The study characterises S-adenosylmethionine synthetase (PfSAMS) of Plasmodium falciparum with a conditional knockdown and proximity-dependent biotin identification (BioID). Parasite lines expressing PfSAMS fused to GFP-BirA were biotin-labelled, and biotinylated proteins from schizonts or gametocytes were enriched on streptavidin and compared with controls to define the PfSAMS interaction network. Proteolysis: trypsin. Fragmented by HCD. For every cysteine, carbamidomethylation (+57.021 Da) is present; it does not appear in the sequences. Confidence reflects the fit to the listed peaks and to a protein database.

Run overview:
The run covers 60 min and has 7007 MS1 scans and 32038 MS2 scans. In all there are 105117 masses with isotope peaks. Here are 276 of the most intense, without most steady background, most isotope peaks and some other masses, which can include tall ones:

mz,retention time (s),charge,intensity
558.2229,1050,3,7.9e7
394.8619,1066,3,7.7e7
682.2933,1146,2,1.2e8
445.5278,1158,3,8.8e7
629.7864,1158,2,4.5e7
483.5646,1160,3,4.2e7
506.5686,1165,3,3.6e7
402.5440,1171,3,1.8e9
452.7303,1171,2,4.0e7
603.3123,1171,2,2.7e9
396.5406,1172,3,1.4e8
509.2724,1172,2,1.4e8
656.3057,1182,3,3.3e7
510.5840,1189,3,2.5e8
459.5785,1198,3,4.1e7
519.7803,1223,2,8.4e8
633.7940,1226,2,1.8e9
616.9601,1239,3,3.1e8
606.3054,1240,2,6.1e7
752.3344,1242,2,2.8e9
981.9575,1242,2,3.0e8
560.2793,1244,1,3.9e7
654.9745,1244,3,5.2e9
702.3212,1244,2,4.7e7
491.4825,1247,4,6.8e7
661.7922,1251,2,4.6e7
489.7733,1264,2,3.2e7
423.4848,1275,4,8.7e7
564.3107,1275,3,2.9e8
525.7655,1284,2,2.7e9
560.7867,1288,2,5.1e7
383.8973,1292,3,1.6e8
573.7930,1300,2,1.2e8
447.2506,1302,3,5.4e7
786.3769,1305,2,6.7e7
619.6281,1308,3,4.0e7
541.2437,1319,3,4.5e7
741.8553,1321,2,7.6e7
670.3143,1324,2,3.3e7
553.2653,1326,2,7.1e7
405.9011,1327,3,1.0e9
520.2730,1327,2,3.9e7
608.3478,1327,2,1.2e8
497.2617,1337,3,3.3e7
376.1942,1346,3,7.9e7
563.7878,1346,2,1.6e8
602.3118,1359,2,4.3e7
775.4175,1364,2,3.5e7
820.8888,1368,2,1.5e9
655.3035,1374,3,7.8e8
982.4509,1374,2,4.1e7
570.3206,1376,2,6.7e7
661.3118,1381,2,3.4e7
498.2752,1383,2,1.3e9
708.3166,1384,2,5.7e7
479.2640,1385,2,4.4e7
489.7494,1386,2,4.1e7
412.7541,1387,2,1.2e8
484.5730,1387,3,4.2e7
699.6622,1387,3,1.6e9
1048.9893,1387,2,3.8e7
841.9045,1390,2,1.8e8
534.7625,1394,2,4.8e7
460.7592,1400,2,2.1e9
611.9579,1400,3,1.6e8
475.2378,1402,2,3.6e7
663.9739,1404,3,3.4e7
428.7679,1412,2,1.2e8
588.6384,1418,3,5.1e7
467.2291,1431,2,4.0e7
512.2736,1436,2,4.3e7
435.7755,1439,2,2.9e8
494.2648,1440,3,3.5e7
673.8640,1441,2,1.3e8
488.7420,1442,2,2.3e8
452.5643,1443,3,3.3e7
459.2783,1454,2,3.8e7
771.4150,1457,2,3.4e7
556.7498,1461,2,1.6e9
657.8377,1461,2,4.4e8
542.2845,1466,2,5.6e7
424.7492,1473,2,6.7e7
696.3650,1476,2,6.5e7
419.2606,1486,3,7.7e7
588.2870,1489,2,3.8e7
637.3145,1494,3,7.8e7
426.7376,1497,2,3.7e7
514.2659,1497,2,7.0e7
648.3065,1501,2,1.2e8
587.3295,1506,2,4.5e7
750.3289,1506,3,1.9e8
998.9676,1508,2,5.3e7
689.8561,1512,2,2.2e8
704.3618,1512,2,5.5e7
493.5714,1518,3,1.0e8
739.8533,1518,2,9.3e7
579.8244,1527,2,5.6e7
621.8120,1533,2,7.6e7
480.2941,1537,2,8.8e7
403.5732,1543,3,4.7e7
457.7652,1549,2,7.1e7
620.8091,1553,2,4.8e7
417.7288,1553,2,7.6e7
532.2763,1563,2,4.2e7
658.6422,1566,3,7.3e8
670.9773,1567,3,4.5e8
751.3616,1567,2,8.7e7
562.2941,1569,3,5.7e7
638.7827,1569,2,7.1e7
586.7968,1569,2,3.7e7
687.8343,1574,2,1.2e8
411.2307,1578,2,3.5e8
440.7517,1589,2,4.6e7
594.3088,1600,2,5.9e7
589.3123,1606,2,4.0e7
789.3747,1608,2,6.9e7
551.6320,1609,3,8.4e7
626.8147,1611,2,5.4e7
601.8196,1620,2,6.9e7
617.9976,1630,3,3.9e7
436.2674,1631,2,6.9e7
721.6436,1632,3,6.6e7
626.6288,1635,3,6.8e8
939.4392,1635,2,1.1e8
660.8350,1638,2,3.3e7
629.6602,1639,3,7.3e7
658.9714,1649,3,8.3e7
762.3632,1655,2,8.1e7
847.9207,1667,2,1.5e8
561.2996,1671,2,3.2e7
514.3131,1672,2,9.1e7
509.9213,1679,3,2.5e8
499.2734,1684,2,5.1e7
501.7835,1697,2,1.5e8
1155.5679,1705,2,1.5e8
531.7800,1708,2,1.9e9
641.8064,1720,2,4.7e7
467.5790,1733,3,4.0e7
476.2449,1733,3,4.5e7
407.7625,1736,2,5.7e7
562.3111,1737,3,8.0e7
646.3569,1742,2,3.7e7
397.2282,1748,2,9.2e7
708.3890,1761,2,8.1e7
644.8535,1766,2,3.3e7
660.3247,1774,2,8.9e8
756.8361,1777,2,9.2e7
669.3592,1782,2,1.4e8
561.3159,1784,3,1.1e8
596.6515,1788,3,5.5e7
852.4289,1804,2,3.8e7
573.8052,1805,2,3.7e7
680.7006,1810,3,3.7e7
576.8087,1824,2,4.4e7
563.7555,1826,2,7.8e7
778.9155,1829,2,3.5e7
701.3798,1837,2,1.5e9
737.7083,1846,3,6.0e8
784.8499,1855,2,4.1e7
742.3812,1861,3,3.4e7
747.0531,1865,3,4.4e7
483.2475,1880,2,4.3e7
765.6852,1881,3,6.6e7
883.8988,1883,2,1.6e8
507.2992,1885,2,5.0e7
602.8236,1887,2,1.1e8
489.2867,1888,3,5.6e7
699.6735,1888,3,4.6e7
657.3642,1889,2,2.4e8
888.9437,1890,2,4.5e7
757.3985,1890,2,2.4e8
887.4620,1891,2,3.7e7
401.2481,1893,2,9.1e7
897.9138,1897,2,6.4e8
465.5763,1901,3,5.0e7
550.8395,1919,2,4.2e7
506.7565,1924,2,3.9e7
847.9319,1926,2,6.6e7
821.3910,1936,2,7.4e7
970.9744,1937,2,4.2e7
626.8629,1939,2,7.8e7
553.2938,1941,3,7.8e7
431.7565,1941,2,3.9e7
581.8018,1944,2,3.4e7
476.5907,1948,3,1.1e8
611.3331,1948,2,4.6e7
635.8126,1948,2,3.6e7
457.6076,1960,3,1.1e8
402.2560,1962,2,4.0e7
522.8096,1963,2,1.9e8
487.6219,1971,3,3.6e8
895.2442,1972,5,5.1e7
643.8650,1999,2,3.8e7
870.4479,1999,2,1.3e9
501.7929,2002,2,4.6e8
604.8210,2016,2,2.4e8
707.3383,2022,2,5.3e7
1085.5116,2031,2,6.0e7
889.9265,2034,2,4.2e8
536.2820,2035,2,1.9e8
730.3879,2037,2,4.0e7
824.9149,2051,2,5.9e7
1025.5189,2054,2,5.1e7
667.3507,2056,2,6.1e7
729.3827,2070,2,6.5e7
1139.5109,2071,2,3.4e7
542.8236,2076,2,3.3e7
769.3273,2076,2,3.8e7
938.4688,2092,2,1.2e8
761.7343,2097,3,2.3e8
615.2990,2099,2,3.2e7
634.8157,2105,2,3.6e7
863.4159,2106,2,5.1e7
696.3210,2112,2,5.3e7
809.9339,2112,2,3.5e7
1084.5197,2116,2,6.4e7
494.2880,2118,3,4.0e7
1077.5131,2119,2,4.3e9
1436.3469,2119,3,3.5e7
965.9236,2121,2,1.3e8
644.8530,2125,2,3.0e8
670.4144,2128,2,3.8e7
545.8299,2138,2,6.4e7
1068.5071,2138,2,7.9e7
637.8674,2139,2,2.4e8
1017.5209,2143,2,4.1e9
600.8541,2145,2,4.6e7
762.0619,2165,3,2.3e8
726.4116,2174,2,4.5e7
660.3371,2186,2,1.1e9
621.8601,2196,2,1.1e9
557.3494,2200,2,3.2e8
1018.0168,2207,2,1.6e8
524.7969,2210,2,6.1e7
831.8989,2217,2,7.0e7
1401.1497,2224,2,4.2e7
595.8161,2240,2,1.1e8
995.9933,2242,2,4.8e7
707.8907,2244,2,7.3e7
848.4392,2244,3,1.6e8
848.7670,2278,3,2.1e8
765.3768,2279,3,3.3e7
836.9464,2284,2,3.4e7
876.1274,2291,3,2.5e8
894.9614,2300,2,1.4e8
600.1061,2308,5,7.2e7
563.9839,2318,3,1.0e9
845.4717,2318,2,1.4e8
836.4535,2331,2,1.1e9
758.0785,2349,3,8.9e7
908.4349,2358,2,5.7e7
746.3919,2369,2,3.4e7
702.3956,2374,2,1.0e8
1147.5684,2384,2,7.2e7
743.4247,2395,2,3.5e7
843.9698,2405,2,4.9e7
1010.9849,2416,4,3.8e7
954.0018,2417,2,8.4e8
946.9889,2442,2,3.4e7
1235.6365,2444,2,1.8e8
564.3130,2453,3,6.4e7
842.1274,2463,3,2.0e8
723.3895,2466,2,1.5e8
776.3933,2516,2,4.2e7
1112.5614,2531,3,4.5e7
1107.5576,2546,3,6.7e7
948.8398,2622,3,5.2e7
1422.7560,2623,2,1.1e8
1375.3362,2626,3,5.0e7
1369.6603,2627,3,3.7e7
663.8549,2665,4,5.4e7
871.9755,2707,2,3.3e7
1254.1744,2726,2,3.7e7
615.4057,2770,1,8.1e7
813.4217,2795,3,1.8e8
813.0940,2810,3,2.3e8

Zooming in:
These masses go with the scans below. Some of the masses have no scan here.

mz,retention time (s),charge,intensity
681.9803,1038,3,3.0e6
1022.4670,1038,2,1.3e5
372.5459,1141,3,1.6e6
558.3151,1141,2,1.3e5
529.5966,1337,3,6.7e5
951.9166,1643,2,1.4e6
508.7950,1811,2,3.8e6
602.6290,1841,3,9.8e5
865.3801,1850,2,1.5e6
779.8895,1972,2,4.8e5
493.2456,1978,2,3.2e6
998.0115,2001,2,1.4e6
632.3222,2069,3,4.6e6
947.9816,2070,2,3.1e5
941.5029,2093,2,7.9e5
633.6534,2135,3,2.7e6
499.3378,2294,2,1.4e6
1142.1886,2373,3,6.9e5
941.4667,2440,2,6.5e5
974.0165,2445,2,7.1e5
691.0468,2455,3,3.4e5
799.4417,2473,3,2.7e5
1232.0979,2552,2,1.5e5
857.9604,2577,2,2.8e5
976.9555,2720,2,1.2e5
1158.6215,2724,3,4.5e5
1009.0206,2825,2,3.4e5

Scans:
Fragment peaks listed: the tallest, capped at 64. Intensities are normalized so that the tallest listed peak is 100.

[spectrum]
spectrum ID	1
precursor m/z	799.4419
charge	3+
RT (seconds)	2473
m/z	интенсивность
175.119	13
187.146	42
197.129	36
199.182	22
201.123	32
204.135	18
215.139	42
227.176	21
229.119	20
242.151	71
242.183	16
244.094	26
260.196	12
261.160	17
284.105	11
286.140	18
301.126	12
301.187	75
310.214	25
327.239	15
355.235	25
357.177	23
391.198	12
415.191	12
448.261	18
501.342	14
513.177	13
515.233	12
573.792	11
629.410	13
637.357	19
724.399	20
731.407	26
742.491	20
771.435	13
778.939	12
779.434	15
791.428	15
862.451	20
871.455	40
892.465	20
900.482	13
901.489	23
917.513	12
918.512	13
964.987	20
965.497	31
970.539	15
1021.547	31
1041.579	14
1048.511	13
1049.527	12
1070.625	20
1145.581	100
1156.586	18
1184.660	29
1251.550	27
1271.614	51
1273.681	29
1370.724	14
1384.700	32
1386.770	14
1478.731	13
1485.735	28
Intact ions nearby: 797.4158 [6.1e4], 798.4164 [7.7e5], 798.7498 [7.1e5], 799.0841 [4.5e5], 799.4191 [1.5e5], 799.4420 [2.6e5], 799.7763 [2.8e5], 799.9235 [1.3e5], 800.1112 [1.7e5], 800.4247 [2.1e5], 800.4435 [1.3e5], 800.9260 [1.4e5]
Suggested sequence: unassigned

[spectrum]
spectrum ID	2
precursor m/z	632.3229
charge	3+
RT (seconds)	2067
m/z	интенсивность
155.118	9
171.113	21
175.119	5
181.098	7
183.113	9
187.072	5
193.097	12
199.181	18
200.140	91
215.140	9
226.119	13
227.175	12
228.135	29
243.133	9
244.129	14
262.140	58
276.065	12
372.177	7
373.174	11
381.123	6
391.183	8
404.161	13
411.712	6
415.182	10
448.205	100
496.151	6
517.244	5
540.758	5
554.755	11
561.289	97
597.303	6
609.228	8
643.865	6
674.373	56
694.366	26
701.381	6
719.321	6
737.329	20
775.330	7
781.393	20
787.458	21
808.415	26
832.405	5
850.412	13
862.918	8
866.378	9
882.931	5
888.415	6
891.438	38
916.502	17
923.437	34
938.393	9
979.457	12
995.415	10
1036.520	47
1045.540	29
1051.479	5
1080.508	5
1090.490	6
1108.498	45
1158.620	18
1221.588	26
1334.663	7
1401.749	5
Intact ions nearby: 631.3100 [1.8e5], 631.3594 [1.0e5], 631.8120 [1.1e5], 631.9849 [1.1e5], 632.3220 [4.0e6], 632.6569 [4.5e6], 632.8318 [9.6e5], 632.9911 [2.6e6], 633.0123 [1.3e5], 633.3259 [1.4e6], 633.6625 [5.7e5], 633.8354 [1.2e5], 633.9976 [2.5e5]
Suggested sequence: LGYCDKIEEIIIGEDK [0.99]
Fragment ions:
y2: 262.140
y3: 391.183
y4: 448.205
y5: 561.289
y6: 674.373
y7: 787.458
y8: 916.502
y9: 1045.540
y10: 1158.620
y11^2: 643.865
y12: 1401.749
y12^2: 701.381
y13^2: 781.393
y14^2: 862.918
y15^2: 891.438
b2: 171.113
b6: 737.329
b7: 850.412
b8: 979.457
b9: 1108.498
b9^2: 554.755
b10: 1221.588
b11: 1334.663
y2-18: 244.129
y3-18: 373.174
y15-17^2: 882.931
b6-18: 719.321
b7-18: 832.405
b9-18: 1090.490
b14-18^2: 808.415
a9: 1080.508
internal GE: 187.072
internal II-28: 199.181
internal IE-28: 215.140
internal II: 227.175
internal IE: 243.133
internal CD: 276.065
internal IEE: 372.177
internal GYC: 381.123
internal CDK: 404.161
internal IGED: 415.182
internal GYCD: 496.151
internal CDKI: 517.244

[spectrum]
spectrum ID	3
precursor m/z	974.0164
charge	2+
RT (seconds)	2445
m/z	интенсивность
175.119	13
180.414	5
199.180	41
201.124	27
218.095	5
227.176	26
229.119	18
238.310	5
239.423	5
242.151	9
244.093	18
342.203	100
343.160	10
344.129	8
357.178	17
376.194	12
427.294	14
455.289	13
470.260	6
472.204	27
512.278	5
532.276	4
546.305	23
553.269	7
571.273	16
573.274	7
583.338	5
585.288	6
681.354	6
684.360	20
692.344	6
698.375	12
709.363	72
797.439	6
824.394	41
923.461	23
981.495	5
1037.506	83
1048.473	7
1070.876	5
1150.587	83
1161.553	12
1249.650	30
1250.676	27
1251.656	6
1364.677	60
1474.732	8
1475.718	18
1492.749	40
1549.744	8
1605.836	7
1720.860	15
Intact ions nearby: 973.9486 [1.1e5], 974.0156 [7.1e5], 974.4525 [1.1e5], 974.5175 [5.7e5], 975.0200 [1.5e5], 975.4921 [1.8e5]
Suggested sequence: LIDIQDVINVDYGLNSR [0.99]
Fragment ions:
y1: 175.119
y3: 376.194
y5: 546.305
y6: 709.363
y7: 824.394
y8: 923.461
y9: 1037.506
y10: 1150.587
y11: 1249.650
y12: 1364.677
y13: 1492.749
y14: 1605.836
y15: 1720.860
b2: 227.176
b3: 342.203
b4: 455.289
b5: 583.338
b6: 698.375
b7: 797.439
y6-17: 692.344
y13-18: 1474.732
y13-17: 1475.718
b6-17: 681.354
a2: 199.180
a4: 427.294
internal ID-28: 201.124
internal ID: 229.119
internal IQ: 242.151
internal QD: 244.093
internal QDV: 343.160
internal DIQ: 357.178
internal IDIQ: 470.260
internal DIQD: 472.204

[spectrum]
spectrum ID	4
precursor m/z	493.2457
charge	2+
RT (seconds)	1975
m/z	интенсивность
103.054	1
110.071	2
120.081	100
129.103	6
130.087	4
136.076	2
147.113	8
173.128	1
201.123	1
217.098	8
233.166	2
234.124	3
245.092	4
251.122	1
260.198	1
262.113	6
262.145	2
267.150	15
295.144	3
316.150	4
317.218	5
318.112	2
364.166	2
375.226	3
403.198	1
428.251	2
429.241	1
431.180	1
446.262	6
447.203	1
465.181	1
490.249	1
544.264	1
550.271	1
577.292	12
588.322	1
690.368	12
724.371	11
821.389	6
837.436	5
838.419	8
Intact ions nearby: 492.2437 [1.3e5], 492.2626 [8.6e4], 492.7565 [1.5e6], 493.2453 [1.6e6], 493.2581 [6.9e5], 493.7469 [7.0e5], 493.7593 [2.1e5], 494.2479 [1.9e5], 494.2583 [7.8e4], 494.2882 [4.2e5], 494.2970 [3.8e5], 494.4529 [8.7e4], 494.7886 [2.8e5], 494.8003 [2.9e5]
Suggested sequence: FNFMEGLK [0.99]
Fragment ions:
y1: 147.113
y2: 260.198
y3: 317.218
y4: 446.262
y6: 724.371
y7: 838.419
y1-18: 129.103
y1-17: 130.087
y4-18: 428.251
y7-17: 821.389
b2-17: 245.092
a2: 234.124
internal MEG: 318.112
internal FMEG: 465.181
F immonium: 120.081
Looks chimeric with: FFLSDLDK (2+, m/z 492.76): b2 295.144, y3 375.226, y4 490.249, y6 690.368, y7 837.436

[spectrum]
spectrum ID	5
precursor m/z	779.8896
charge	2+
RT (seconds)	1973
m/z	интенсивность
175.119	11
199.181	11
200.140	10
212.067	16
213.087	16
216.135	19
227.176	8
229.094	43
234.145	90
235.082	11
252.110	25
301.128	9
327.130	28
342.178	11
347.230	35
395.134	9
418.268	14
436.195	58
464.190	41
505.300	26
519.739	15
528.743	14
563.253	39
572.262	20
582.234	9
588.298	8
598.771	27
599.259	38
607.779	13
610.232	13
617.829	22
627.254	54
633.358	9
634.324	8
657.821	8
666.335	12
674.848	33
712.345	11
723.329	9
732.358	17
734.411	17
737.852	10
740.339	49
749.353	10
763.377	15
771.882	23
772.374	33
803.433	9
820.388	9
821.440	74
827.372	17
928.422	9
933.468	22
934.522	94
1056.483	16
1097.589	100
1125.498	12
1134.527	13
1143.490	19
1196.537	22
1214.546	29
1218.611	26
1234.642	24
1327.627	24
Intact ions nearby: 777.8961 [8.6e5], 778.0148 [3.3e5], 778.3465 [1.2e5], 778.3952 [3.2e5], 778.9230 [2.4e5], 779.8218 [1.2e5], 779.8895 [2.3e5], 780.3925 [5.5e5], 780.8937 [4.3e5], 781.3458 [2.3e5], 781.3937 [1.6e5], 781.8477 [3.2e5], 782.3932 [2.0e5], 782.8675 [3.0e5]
Suggested sequence: unknown

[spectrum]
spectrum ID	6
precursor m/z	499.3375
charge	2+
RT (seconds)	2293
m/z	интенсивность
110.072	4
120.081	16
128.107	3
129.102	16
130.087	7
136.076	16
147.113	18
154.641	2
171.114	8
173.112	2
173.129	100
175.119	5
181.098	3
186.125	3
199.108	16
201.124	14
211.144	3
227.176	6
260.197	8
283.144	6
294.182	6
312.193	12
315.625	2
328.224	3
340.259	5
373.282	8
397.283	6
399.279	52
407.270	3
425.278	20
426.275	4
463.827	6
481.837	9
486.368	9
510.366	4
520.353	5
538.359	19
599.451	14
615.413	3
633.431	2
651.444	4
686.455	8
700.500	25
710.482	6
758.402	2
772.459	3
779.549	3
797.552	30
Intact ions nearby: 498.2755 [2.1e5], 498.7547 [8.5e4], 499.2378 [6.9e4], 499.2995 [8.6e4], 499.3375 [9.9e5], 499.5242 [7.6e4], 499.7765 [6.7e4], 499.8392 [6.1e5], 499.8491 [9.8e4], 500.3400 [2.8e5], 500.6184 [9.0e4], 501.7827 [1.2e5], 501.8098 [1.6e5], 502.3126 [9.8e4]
Suggested sequence: SLPTIILLK [0.99]
Fragment ions:
y1: 147.113
y2: 260.197
y3: 373.282
y4: 486.368
y5: 599.451
y6: 700.500
y7: 797.552
y7^2: 399.279
b2: 201.124
y1-18: 129.102
y1-17: 130.087
y7-18: 779.549
a2: 173.129
internal PT-28: 171.114
internal PT-18: 181.098
internal PT: 199.108
internal LP: 211.144
internal II: 227.176
internal LPT-18: 294.182
internal LPT: 312.193
internal TII: 328.224
internal IIL: 340.259
internal LPTI: 425.278
internal PTIIL: 538.359
internal PTIILL: 651.444

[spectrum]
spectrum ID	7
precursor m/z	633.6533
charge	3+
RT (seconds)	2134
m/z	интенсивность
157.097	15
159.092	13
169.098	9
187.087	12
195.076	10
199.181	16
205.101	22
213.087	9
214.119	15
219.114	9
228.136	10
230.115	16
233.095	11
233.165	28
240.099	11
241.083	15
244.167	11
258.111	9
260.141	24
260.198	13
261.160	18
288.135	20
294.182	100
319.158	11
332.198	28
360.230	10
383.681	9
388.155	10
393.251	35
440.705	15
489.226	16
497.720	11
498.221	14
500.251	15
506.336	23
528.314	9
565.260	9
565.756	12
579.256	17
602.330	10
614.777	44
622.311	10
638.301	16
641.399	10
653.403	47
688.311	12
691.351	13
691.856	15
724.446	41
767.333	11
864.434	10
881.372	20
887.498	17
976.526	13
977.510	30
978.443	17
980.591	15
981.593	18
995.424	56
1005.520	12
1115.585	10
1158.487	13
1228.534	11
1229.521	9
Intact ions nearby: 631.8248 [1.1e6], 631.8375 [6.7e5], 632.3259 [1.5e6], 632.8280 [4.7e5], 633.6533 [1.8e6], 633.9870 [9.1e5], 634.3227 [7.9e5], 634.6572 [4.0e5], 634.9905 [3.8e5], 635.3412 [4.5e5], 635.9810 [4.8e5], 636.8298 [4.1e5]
Suggested sequence: QEFIHENNYAFLVFK [0.99]
Fragment ions:
y2: 294.182
y3: 393.251
y4: 506.336
y5: 653.403
y6: 724.446
y7: 887.498
y9: 1115.585
y11^2: 691.351
b2: 258.111
b2-18: 240.099
b2-17: 241.083
b3-17: 388.155
b4-18: 500.251
b5-17: 638.301
b5-18^2: 319.158
b6-17: 767.333
b6-18^2: 383.681
b7-17: 881.372
b7-18^2: 440.705
b8-17: 995.424
b8-18^2: 497.720
b8-17^2: 498.221
b9-17: 1158.487
b9-18^2: 579.256
b10-18: 1228.534
b10-17: 1229.521
b10-18^2: 614.777
b11-18^2: 688.311
a2: 230.115
internal AF: 219.114
internal FI-28: 233.165
internal FI: 261.160
internal AFL: 332.198
internal FLV: 360.230
y11^2 isotope: 691.856

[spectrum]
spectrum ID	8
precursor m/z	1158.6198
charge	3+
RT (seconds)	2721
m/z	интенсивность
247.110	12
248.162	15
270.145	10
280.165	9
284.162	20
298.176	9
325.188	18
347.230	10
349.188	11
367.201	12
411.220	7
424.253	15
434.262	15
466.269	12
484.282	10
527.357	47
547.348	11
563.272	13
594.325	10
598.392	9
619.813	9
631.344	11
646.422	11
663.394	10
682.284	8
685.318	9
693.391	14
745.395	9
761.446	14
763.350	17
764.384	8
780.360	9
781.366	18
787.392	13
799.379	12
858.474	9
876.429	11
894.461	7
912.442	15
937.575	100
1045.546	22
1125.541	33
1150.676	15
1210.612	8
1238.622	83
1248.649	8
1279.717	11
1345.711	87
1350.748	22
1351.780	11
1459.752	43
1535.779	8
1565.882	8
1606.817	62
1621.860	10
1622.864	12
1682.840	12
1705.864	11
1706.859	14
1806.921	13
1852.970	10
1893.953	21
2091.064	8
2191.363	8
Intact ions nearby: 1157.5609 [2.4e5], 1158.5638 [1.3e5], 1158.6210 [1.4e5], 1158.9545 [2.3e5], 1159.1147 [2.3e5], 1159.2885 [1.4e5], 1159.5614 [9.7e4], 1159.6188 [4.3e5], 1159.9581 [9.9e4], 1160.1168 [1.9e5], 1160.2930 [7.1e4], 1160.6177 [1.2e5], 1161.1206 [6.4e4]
Suggested sequence: IIADHLSCTNIPSIFAVGDVAENVPELAPVAIK [0.90]
Fragment ions:
y5: 527.357
y6: 598.392
y9: 937.575
y11: 1150.676
y12: 1279.717
y13: 1350.748
y16: 1621.860
b6: 663.394
b10: 1125.541
b10^2: 563.272
b11: 1238.622
b11^2: 619.813
b14: 1535.779
b15: 1682.840
b17: 1852.970
b23-18^2: 1210.612
internal IPS-18: 280.165
internal IPS: 298.176
internal NIP: 325.188
y16 isotope: 1622.864

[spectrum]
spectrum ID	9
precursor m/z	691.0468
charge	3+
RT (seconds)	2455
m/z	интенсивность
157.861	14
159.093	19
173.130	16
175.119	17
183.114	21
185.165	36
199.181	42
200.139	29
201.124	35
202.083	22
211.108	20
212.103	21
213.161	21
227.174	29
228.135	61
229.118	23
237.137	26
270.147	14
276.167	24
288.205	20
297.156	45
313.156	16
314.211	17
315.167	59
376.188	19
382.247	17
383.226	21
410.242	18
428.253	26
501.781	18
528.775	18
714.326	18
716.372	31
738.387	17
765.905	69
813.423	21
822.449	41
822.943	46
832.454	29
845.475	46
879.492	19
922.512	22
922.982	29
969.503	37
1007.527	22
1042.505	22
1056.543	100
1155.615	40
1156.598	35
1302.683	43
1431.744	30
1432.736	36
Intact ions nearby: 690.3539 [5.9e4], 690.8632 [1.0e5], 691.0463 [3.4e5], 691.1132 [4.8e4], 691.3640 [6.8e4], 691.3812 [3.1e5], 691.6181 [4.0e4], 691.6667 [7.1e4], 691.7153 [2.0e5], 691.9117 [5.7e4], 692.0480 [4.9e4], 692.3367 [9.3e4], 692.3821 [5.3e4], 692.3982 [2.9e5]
Suggested sequence: INSLLVEFVSHNVITETR [0.99]
Fragment ions:
y1: 175.119
y2: 276.167
y7: 832.454
y8: 969.503
y9: 1056.543
y9^2: 528.775
y10: 1155.615
y11: 1302.683
y12: 1431.744
y12^2: 716.372
y13^2: 765.905
y14^2: 822.449
y16^2: 922.512
b2: 228.135
b3: 315.167
b4: 428.253
y14-18^2: 813.423
b2-17: 211.108
b3-18: 297.156
b4-18: 410.242
a2: 200.139
internal SL-28: 173.130
internal SL-18: 183.114
internal LV-28: 185.165
internal LL-28: 199.181
internal SL: 201.124
internal NS: 202.083
internal LV: 213.161
internal LL: 227.174
internal VE: 229.118
internal SLL: 314.211
internal VEF: 376.188
y12 isotope: 1432.736

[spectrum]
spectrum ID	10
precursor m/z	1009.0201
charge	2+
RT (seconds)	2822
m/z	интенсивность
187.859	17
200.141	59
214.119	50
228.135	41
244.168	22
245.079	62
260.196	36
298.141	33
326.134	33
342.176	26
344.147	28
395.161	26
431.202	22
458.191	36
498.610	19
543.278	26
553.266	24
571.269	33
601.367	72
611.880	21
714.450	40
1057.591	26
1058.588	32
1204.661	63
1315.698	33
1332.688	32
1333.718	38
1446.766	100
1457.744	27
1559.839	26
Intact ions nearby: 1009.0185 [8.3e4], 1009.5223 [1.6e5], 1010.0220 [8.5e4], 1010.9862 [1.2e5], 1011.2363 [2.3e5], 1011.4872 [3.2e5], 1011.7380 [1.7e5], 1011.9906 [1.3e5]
Suggested sequence: EDVNINQFDDLINNILK [0.99]
Fragment ions:
y2: 260.196
y5: 601.367
y6: 714.450
y9: 1057.591
y10: 1204.661
y12: 1446.766
y13: 1559.839
b2: 245.079
b3: 344.147
b4: 458.191
b5: 571.269
y11-17: 1315.698
b3-18: 326.134
b5-18: 553.266
a5: 543.278
internal NI-28: 200.141
internal VN: 214.119
internal NI: 228.135
internal NIN: 342.176
y9 isotope: 1058.588

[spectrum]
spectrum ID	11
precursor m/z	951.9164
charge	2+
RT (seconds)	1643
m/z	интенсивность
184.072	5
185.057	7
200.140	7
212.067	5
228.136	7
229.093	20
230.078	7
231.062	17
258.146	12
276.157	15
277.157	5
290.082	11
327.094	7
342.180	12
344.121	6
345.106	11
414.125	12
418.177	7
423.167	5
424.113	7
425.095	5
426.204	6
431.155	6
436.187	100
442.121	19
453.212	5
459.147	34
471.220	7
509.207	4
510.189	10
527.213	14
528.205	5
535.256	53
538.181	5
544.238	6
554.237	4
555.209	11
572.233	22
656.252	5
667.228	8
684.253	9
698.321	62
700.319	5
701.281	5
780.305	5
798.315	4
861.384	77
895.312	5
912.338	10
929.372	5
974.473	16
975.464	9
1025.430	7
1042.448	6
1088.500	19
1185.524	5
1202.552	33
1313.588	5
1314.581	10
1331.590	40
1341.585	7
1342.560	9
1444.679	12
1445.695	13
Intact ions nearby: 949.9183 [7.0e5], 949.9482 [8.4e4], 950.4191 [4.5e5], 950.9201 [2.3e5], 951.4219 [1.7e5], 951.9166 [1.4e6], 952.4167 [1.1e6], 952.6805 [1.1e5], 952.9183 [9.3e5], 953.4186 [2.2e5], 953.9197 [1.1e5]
Suggested sequence: DDNNLENNIYYVCEK [0.99]
Fragment ions:
y2: 276.157
y3: 436.187
y4: 535.256
y5: 698.321
y6: 861.384
y7: 974.473
y8: 1088.500
y9: 1202.552
y10: 1331.590
y11: 1444.679
b2: 231.062
b3: 345.106
b4: 459.147
b5: 572.233
b6: 701.281
b8: 929.372
b9: 1042.448
y2-18: 258.146
y3-18: 418.177
y9-17: 1185.524
y10-18: 1313.588
y10-17: 1314.581
b3-18: 327.094
b4-17: 442.121
b5-17: 555.209
b6-17: 684.253
b8-17: 912.338
b9-17: 1025.430
a4: 431.155
a5: 544.238
internal NL-28: 200.140
internal NL: 228.136
internal NN: 229.093
internal DN: 230.078
internal IY: 277.157
internal CE: 290.082
internal NNL: 342.180
internal DNN: 344.121
internal YYV: 426.204
internal NNLE: 471.220

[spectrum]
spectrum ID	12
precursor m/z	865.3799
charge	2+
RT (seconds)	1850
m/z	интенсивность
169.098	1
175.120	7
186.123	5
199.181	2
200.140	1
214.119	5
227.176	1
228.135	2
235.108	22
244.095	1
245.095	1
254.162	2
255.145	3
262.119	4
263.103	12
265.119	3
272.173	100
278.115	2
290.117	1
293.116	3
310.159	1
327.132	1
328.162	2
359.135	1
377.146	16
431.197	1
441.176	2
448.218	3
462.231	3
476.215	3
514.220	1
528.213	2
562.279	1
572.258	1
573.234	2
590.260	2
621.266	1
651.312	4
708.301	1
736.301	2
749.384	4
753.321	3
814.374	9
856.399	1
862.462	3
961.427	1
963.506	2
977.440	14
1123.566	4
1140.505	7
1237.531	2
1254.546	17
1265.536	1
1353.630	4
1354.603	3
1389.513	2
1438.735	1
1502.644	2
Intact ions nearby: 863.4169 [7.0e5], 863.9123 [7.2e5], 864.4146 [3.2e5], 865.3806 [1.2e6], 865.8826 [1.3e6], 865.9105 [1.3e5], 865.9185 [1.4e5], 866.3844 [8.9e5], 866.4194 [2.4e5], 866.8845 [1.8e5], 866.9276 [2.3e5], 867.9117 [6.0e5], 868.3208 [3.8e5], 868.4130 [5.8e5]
Suggested sequence: DFNVNYYYTYDPR [0.99]
Fragment ions:
y1: 175.120
y2: 272.173
y5: 651.312
y6: 814.374
y7: 977.440
y8: 1140.505
y9: 1254.546
b2: 263.103
b3: 377.146
b4: 476.215
b5: 590.260
b6: 753.321
y2-18: 254.162
y2-17: 255.145
b2-18: 245.095
b3-18: 359.135
b5-17: 573.234
b6-17: 736.301
a2: 235.108
a4: 448.218
internal NV-28: 186.123
internal NV: 214.119
internal FN: 262.119
internal YT: 265.119
internal NY: 278.115
internal YY: 327.132
internal NVN: 328.162
internal NYY: 441.176

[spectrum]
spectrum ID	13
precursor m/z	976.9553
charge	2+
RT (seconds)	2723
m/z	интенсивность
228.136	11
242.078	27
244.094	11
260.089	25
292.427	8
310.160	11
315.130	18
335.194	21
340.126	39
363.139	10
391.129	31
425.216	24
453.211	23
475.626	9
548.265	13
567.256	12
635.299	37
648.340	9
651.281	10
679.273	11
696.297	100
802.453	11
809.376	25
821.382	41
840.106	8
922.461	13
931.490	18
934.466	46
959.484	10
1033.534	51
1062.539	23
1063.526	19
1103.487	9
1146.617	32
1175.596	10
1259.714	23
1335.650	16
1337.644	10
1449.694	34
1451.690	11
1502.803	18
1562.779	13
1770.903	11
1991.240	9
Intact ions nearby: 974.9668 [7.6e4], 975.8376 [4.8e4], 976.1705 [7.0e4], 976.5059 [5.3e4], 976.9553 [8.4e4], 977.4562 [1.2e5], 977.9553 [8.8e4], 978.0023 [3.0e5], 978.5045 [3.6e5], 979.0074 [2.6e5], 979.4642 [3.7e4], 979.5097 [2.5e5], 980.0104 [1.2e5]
Suggested sequence: DSGMINCLMEK[Biotin]LTSK [0.90]
Fragment ions:
y3: 335.194
y5: 802.453
y6: 931.490
y7: 1062.539
y9: 1335.650
y10: 1449.694
y11: 1562.779
b3: 260.089
b4: 391.129
b3-18: 242.078

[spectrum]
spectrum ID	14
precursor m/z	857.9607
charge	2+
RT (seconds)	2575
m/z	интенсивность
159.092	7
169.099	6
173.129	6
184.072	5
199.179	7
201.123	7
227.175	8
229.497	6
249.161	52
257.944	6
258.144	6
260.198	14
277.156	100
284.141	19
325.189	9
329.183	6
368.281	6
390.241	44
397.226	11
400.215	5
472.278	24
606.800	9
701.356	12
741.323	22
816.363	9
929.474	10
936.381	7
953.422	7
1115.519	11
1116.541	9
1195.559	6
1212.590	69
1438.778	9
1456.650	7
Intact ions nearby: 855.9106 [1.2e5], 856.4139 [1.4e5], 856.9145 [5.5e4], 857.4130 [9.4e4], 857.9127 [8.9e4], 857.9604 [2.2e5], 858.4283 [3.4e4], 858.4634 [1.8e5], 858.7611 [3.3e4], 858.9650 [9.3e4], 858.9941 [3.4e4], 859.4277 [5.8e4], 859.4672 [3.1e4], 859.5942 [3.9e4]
Suggested sequence: YIILPWIDNDPDIK [0.99]
Fragment ions:
y2: 260.198
y4: 472.278
y6: 701.356
y10: 1212.590
y10^2: 606.800
y12: 1438.778
b2: 277.156
b3: 390.241
y10-17: 1195.559
a2: 249.161
internal II-28: 199.179
internal II: 227.175
internal PW: 284.141
internal LPW: 397.226
internal PWIDND: 741.323
W immonium: 159.092

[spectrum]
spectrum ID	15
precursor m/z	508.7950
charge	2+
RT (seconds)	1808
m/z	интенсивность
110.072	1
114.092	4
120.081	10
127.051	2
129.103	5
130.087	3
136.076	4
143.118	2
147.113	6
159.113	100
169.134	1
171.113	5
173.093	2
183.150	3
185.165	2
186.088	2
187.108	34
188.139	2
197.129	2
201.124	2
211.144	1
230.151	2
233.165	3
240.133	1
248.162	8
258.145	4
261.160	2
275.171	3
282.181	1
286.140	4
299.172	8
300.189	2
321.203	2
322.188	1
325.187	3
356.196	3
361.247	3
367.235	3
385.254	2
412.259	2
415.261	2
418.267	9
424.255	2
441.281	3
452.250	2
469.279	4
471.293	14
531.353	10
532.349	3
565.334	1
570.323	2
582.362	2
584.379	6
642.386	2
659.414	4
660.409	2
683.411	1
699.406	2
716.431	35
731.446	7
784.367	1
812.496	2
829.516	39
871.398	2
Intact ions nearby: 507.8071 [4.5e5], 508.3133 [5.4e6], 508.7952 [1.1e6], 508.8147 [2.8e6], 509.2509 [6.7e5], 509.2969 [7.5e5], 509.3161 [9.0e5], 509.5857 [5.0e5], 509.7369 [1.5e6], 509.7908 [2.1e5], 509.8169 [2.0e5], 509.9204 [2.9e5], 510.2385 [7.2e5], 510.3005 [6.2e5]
Suggested sequence: GDIFLPVQK [0.90]
Fragment ions:
y1: 147.113
y2: 275.171
y4: 471.293
y5: 584.379
y6: 731.446
b3: 286.140
y1-18: 129.103
y1-17: 130.087
a3: 258.145
F immonium: 120.081
Looks chimeric with: SVLGQLGITK (2+, m/z 508.31): b2 187.108, y2 248.162, b3 300.189, y3 361.247, y4 418.267, y5 531.353, y6 659.414, y7 716.431, y8 829.516

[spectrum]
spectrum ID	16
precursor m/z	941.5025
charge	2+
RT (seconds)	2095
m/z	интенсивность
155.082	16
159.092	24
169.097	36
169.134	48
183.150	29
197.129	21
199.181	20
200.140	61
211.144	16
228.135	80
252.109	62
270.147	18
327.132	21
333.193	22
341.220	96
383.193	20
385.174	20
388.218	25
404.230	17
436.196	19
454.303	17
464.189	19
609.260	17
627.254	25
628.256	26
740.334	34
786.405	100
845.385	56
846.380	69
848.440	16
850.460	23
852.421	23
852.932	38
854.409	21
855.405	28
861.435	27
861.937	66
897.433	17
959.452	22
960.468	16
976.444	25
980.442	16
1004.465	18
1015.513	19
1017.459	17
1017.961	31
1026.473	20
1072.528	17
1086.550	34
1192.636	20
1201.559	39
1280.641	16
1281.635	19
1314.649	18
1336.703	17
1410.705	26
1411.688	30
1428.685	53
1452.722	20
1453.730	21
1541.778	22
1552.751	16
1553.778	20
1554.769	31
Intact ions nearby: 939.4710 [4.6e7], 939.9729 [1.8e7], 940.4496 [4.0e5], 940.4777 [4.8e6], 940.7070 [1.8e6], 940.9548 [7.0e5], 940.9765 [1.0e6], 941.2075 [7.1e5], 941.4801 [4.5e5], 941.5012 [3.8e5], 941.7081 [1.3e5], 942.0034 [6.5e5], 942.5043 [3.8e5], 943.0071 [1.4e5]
Suggested sequence: NLLINLDATQPANDLEK [0.99]
Fragment ions:
y7: 786.405
y9: 1015.513
y10: 1086.550
y11: 1201.559
y12: 1314.649
y13: 1428.685
y14: 1541.778
b2: 228.135
b3: 341.220
b4: 454.303
y8-17: 897.433
y13-18: 1410.705
y13-17: 1411.688
b8-17: 850.460
a2: 200.140

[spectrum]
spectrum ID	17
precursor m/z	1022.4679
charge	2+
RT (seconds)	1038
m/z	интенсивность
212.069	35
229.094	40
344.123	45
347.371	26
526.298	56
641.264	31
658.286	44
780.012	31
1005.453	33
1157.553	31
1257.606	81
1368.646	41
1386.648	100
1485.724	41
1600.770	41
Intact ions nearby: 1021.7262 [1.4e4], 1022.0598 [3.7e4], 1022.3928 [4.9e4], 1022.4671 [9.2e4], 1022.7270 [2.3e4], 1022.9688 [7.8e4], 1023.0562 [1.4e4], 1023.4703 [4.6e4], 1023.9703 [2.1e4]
Suggested sequence: NNDTNVETQNDSSVHIEK [0.90]
Fragment ions:
y4: 526.298
y11: 1257.606
y12: 1386.648
y13: 1485.724
b2: 229.094
b3: 344.123
b6: 658.286
y12-18: 1368.646
b2-17: 212.069
b6-17: 641.264

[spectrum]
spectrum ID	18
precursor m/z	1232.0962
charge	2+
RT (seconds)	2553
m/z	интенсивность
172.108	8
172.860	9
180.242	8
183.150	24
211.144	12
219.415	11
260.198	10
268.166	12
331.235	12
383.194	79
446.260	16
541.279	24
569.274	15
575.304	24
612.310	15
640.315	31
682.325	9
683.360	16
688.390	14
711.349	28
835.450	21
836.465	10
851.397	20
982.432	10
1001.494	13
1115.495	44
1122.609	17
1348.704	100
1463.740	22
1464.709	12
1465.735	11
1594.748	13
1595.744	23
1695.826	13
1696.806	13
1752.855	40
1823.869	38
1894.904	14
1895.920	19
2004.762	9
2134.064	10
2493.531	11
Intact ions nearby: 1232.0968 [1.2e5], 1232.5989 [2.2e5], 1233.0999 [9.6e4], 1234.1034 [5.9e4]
Suggested sequence: PLGDWAAGTMDPESSIFIEDAIK [0.99]
Fragment ions:
y2: 260.198
y3: 331.235
y4: 446.260
y5: 575.304
y6: 688.390
y7: 835.450
y10: 1122.609
y12: 1348.704
y13: 1463.740
y14: 1594.748
y15: 1695.826
y16: 1752.855
y17: 1823.869
y18: 1894.904
b2: 211.144
b3: 268.166
b4: 383.194
b5: 569.274
b6: 640.315
b7: 711.349
b11: 1115.495
b9-18: 851.397
a2: 183.150
a5: 541.279
y14 isotope: 1595.744
y18 isotope: 1895.920

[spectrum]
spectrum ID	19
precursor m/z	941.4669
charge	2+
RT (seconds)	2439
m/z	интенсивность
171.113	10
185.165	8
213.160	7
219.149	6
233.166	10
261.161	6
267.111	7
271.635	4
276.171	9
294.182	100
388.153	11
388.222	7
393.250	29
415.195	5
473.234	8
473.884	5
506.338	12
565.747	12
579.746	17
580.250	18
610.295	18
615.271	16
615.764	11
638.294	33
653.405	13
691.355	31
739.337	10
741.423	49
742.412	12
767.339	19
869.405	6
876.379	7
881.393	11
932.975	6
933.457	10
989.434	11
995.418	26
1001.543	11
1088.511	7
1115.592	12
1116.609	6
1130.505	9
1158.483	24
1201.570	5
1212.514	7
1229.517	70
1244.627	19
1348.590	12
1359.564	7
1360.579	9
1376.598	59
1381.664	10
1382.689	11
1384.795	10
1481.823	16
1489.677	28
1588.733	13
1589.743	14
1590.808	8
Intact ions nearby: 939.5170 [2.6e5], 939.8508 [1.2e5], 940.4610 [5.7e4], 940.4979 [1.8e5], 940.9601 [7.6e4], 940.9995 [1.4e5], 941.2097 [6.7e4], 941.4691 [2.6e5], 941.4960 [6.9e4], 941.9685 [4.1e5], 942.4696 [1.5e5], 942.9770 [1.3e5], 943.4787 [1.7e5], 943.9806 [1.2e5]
Against scan 7, the neutral mass is about 17.02 Da lighter. The peaks in common include that scan's y2, y3, y4, y5, y9 and y11^2.
Suggested sequence: [Gln->pyro-Glu]-QEFIHENNYAFLVFK [0.99]
Fragment ions:
y2: 294.182
y3: 393.250
y4: 506.338
y5: 653.405
y8: 1001.543
y9: 1115.592
y10: 1244.627
y11: 1381.664
y11^2: 691.355
b3: 388.153
b5: 638.294
b6: 767.339
b7: 881.393
b8: 995.418
b9: 1158.483
b9^2: 579.746
b10: 1229.517
b10^2: 615.271
b11: 1376.598
b12: 1489.677
b13: 1588.733
y2-18: 276.171
b10-17: 1212.514
b11-17: 1359.564
a5: 610.295
a6: 739.337
a11: 1348.590
internal LV-28: 185.165
internal LV: 213.160
internal FI-28: 233.166
internal FI: 261.161
internal HE: 267.111
b9^2 isotope: 580.250
b11-17 isotope: 1360.579
b13 isotope: 1589.743

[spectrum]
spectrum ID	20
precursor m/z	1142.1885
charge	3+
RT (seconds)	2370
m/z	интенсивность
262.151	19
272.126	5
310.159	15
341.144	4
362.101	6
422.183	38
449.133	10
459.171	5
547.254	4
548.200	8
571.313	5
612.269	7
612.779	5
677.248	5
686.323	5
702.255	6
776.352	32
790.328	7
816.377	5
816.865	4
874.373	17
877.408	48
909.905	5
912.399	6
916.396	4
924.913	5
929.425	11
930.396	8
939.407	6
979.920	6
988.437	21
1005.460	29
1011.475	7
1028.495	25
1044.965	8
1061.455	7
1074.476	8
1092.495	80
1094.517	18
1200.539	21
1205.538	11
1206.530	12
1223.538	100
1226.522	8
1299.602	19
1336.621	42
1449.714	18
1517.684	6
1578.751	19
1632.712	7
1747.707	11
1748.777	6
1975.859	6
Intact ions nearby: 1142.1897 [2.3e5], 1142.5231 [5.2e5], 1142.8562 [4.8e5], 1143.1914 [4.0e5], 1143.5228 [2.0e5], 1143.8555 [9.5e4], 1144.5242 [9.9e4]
Suggested sequence: VKDLDDENVGDVSMDDVELIMSQTK[Biotin]CSR [0.90]
Fragment ions:
y2: 262.151
y3: 422.183
y4: 776.352
y5: 877.408
y6: 1005.460
y7: 1092.495
y8: 1223.538
y8^2: 612.269
y9: 1336.621
y10: 1449.714
y11: 1578.751
b5: 571.313
b6: 686.323
b8: 929.425
b9: 1028.495
b11: 1200.539
b12: 1299.602
b14: 1517.684
b15: 1632.712
b15^2: 816.865
b16: 1747.707
b16^2: 874.373
b18: 1975.859
b18^2: 988.437
b19^2: 1044.965
y7-18: 1074.476
y8-18: 1205.538
y8-17: 1206.530
b8-17: 912.399
b9-17: 1011.475
b18-17^2: 979.920
internal VGD: 272.126
internal MDD: 362.101
internal SMDD: 449.133
internal DLDD: 459.171

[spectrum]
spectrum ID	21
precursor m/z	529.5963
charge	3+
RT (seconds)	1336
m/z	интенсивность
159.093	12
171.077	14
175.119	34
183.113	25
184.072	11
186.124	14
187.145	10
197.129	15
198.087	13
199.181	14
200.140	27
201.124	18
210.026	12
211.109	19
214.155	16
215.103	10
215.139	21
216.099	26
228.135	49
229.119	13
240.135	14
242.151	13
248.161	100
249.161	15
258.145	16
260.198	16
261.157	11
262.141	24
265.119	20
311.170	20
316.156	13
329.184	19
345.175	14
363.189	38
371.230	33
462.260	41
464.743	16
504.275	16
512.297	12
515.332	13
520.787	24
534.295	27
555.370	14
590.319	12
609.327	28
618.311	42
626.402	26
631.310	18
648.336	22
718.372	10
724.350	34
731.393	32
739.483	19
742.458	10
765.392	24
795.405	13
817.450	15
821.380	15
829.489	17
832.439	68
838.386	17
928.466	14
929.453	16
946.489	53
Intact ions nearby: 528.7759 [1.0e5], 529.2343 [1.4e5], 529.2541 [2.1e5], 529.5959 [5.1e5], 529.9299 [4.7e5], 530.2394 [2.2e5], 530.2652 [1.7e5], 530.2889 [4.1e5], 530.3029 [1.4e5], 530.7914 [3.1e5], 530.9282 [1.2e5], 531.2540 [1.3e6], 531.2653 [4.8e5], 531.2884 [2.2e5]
Suggested sequence: KEIYNTNDFVDTK [0.99]
Fragment ions:
y2: 248.161
y3: 363.189
y4: 462.260
y5: 609.327
y6: 724.350
b2: 258.145
b3: 371.230
b4: 534.295
b5: 648.336
y3-18: 345.175
b2-18: 240.135
b5-17: 631.310
b5-17^2: 316.156
Looks chimeric with: INTINIEDK (2+, m/z 530.29): b2 228.135, y2 262.141, b3 329.184, y5 618.311, y6 731.393, y7 832.439, y8 946.489

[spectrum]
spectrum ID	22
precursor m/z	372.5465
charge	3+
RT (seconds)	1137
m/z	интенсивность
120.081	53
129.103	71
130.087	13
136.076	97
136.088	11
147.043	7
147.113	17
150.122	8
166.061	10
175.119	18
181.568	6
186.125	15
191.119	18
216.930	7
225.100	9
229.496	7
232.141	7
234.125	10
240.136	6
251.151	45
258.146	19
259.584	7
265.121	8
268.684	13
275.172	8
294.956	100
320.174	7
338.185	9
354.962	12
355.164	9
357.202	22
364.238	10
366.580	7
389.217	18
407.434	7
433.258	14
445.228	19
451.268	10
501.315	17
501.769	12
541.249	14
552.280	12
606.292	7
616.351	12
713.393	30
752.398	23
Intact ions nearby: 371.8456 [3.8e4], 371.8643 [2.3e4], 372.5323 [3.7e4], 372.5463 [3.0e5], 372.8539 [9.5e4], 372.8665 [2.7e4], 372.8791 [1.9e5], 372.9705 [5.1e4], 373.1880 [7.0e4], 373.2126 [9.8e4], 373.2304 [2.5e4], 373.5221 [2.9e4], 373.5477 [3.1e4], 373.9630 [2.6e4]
Suggested sequence: LLHSIYNQK [0.99]
Fragment ions:
y1: 147.113
y2: 275.172
y3: 389.217
y4: 552.280
y6: 752.398
y7^2: 445.228
y8^2: 501.769
b3: 364.238
b4: 451.268
y1-18: 129.103
y1-17: 130.087
y2-17: 258.146
b4-18: 433.258
internal LHS-18: 320.174
internal LHS: 338.185
Y immonium: 136.076

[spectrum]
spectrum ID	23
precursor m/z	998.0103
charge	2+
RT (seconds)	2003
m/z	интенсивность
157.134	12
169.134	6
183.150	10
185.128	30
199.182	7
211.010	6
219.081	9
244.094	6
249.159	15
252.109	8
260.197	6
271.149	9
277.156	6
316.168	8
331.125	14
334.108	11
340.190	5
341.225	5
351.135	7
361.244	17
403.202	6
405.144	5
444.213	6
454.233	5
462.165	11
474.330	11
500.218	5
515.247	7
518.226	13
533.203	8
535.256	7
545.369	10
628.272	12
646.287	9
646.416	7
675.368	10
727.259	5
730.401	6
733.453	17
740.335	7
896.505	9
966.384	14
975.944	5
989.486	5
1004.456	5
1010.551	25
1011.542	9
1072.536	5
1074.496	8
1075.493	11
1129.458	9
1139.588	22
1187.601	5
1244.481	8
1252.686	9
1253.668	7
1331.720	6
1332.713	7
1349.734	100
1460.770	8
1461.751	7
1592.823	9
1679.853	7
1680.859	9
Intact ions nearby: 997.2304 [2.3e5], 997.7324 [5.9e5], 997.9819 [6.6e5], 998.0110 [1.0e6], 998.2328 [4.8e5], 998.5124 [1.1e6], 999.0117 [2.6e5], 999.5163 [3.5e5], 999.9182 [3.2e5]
Suggested sequence: IAMSDQPIENYSTALTIK [0.99]
Fragment ions:
y2: 260.197
y3: 361.244
y4: 474.330
y5: 545.369
y6: 646.416
y7: 733.453
y8: 896.505
y9: 1010.551
y10: 1139.588
y11: 1252.686
y12: 1349.734
y12^2: 675.368
y14: 1592.823
y15: 1679.853
b2: 185.128
b3: 316.168
b4: 403.202
b5: 518.226
b6: 646.287
y12-18: 1331.720
y12-17: 1332.713
y13-17: 1460.770
y13-18^2: 730.401
b5-18: 500.218
b6-18: 628.272
a2: 157.134
precursor-17^2: 989.486
internal MS: 219.081
internal DQ: 244.094
internal SDQ: 331.125
internal MSD: 334.108
internal PIE: 340.190
internal AMSD: 405.144
internal DQPI: 454.233
internal MSDQ: 462.165
y15 isotope: 1680.859

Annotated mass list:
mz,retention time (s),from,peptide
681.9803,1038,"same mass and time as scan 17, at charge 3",NNDTNVETQNDSSVHIEK
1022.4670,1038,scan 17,NNDTNVETQNDSSVHIEK
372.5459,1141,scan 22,LLHSIYNQK
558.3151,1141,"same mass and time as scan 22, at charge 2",LLHSIYNQK
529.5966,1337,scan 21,KEIYNTNDFVDTK
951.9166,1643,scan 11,DDNNLENNIYYVCEK
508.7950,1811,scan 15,GDIFLPVQK
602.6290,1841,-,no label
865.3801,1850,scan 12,DFNVNYYYTYDPR
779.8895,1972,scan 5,no label
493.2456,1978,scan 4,FNFMEGLK
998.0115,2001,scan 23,IAMSDQPIENYSTALTIK
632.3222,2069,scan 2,LGYCDKIEEIIIGEDK
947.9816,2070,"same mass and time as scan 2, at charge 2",LGYCDKIEEIIIGEDK
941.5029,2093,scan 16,NLLINLDATQPANDLEK
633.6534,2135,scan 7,QEFIHENNYAFLVFK
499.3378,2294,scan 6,SLPTIILLK
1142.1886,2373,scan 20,VKDLDDENVGDVSMDDVELIMSQTK[Biotin]CSR
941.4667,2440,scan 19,[Gln->pyro-Glu]-QEFIHENNYAFLVFK
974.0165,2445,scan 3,LIDIQDVINVDYGLNSR
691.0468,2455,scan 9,INSLLVEFVSHNVITETR
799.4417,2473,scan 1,no label
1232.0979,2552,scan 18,PLGDWAAGTMDPESSIFIEDAIK
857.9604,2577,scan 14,YIILPWIDNDPDIK
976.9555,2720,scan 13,DSGMINCLMEK[Biotin]LTSK
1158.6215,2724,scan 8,IIADHLSCTNIPSIFAVGDVAENVPELAPVAIK
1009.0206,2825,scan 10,EDVNINQFDDLINNILK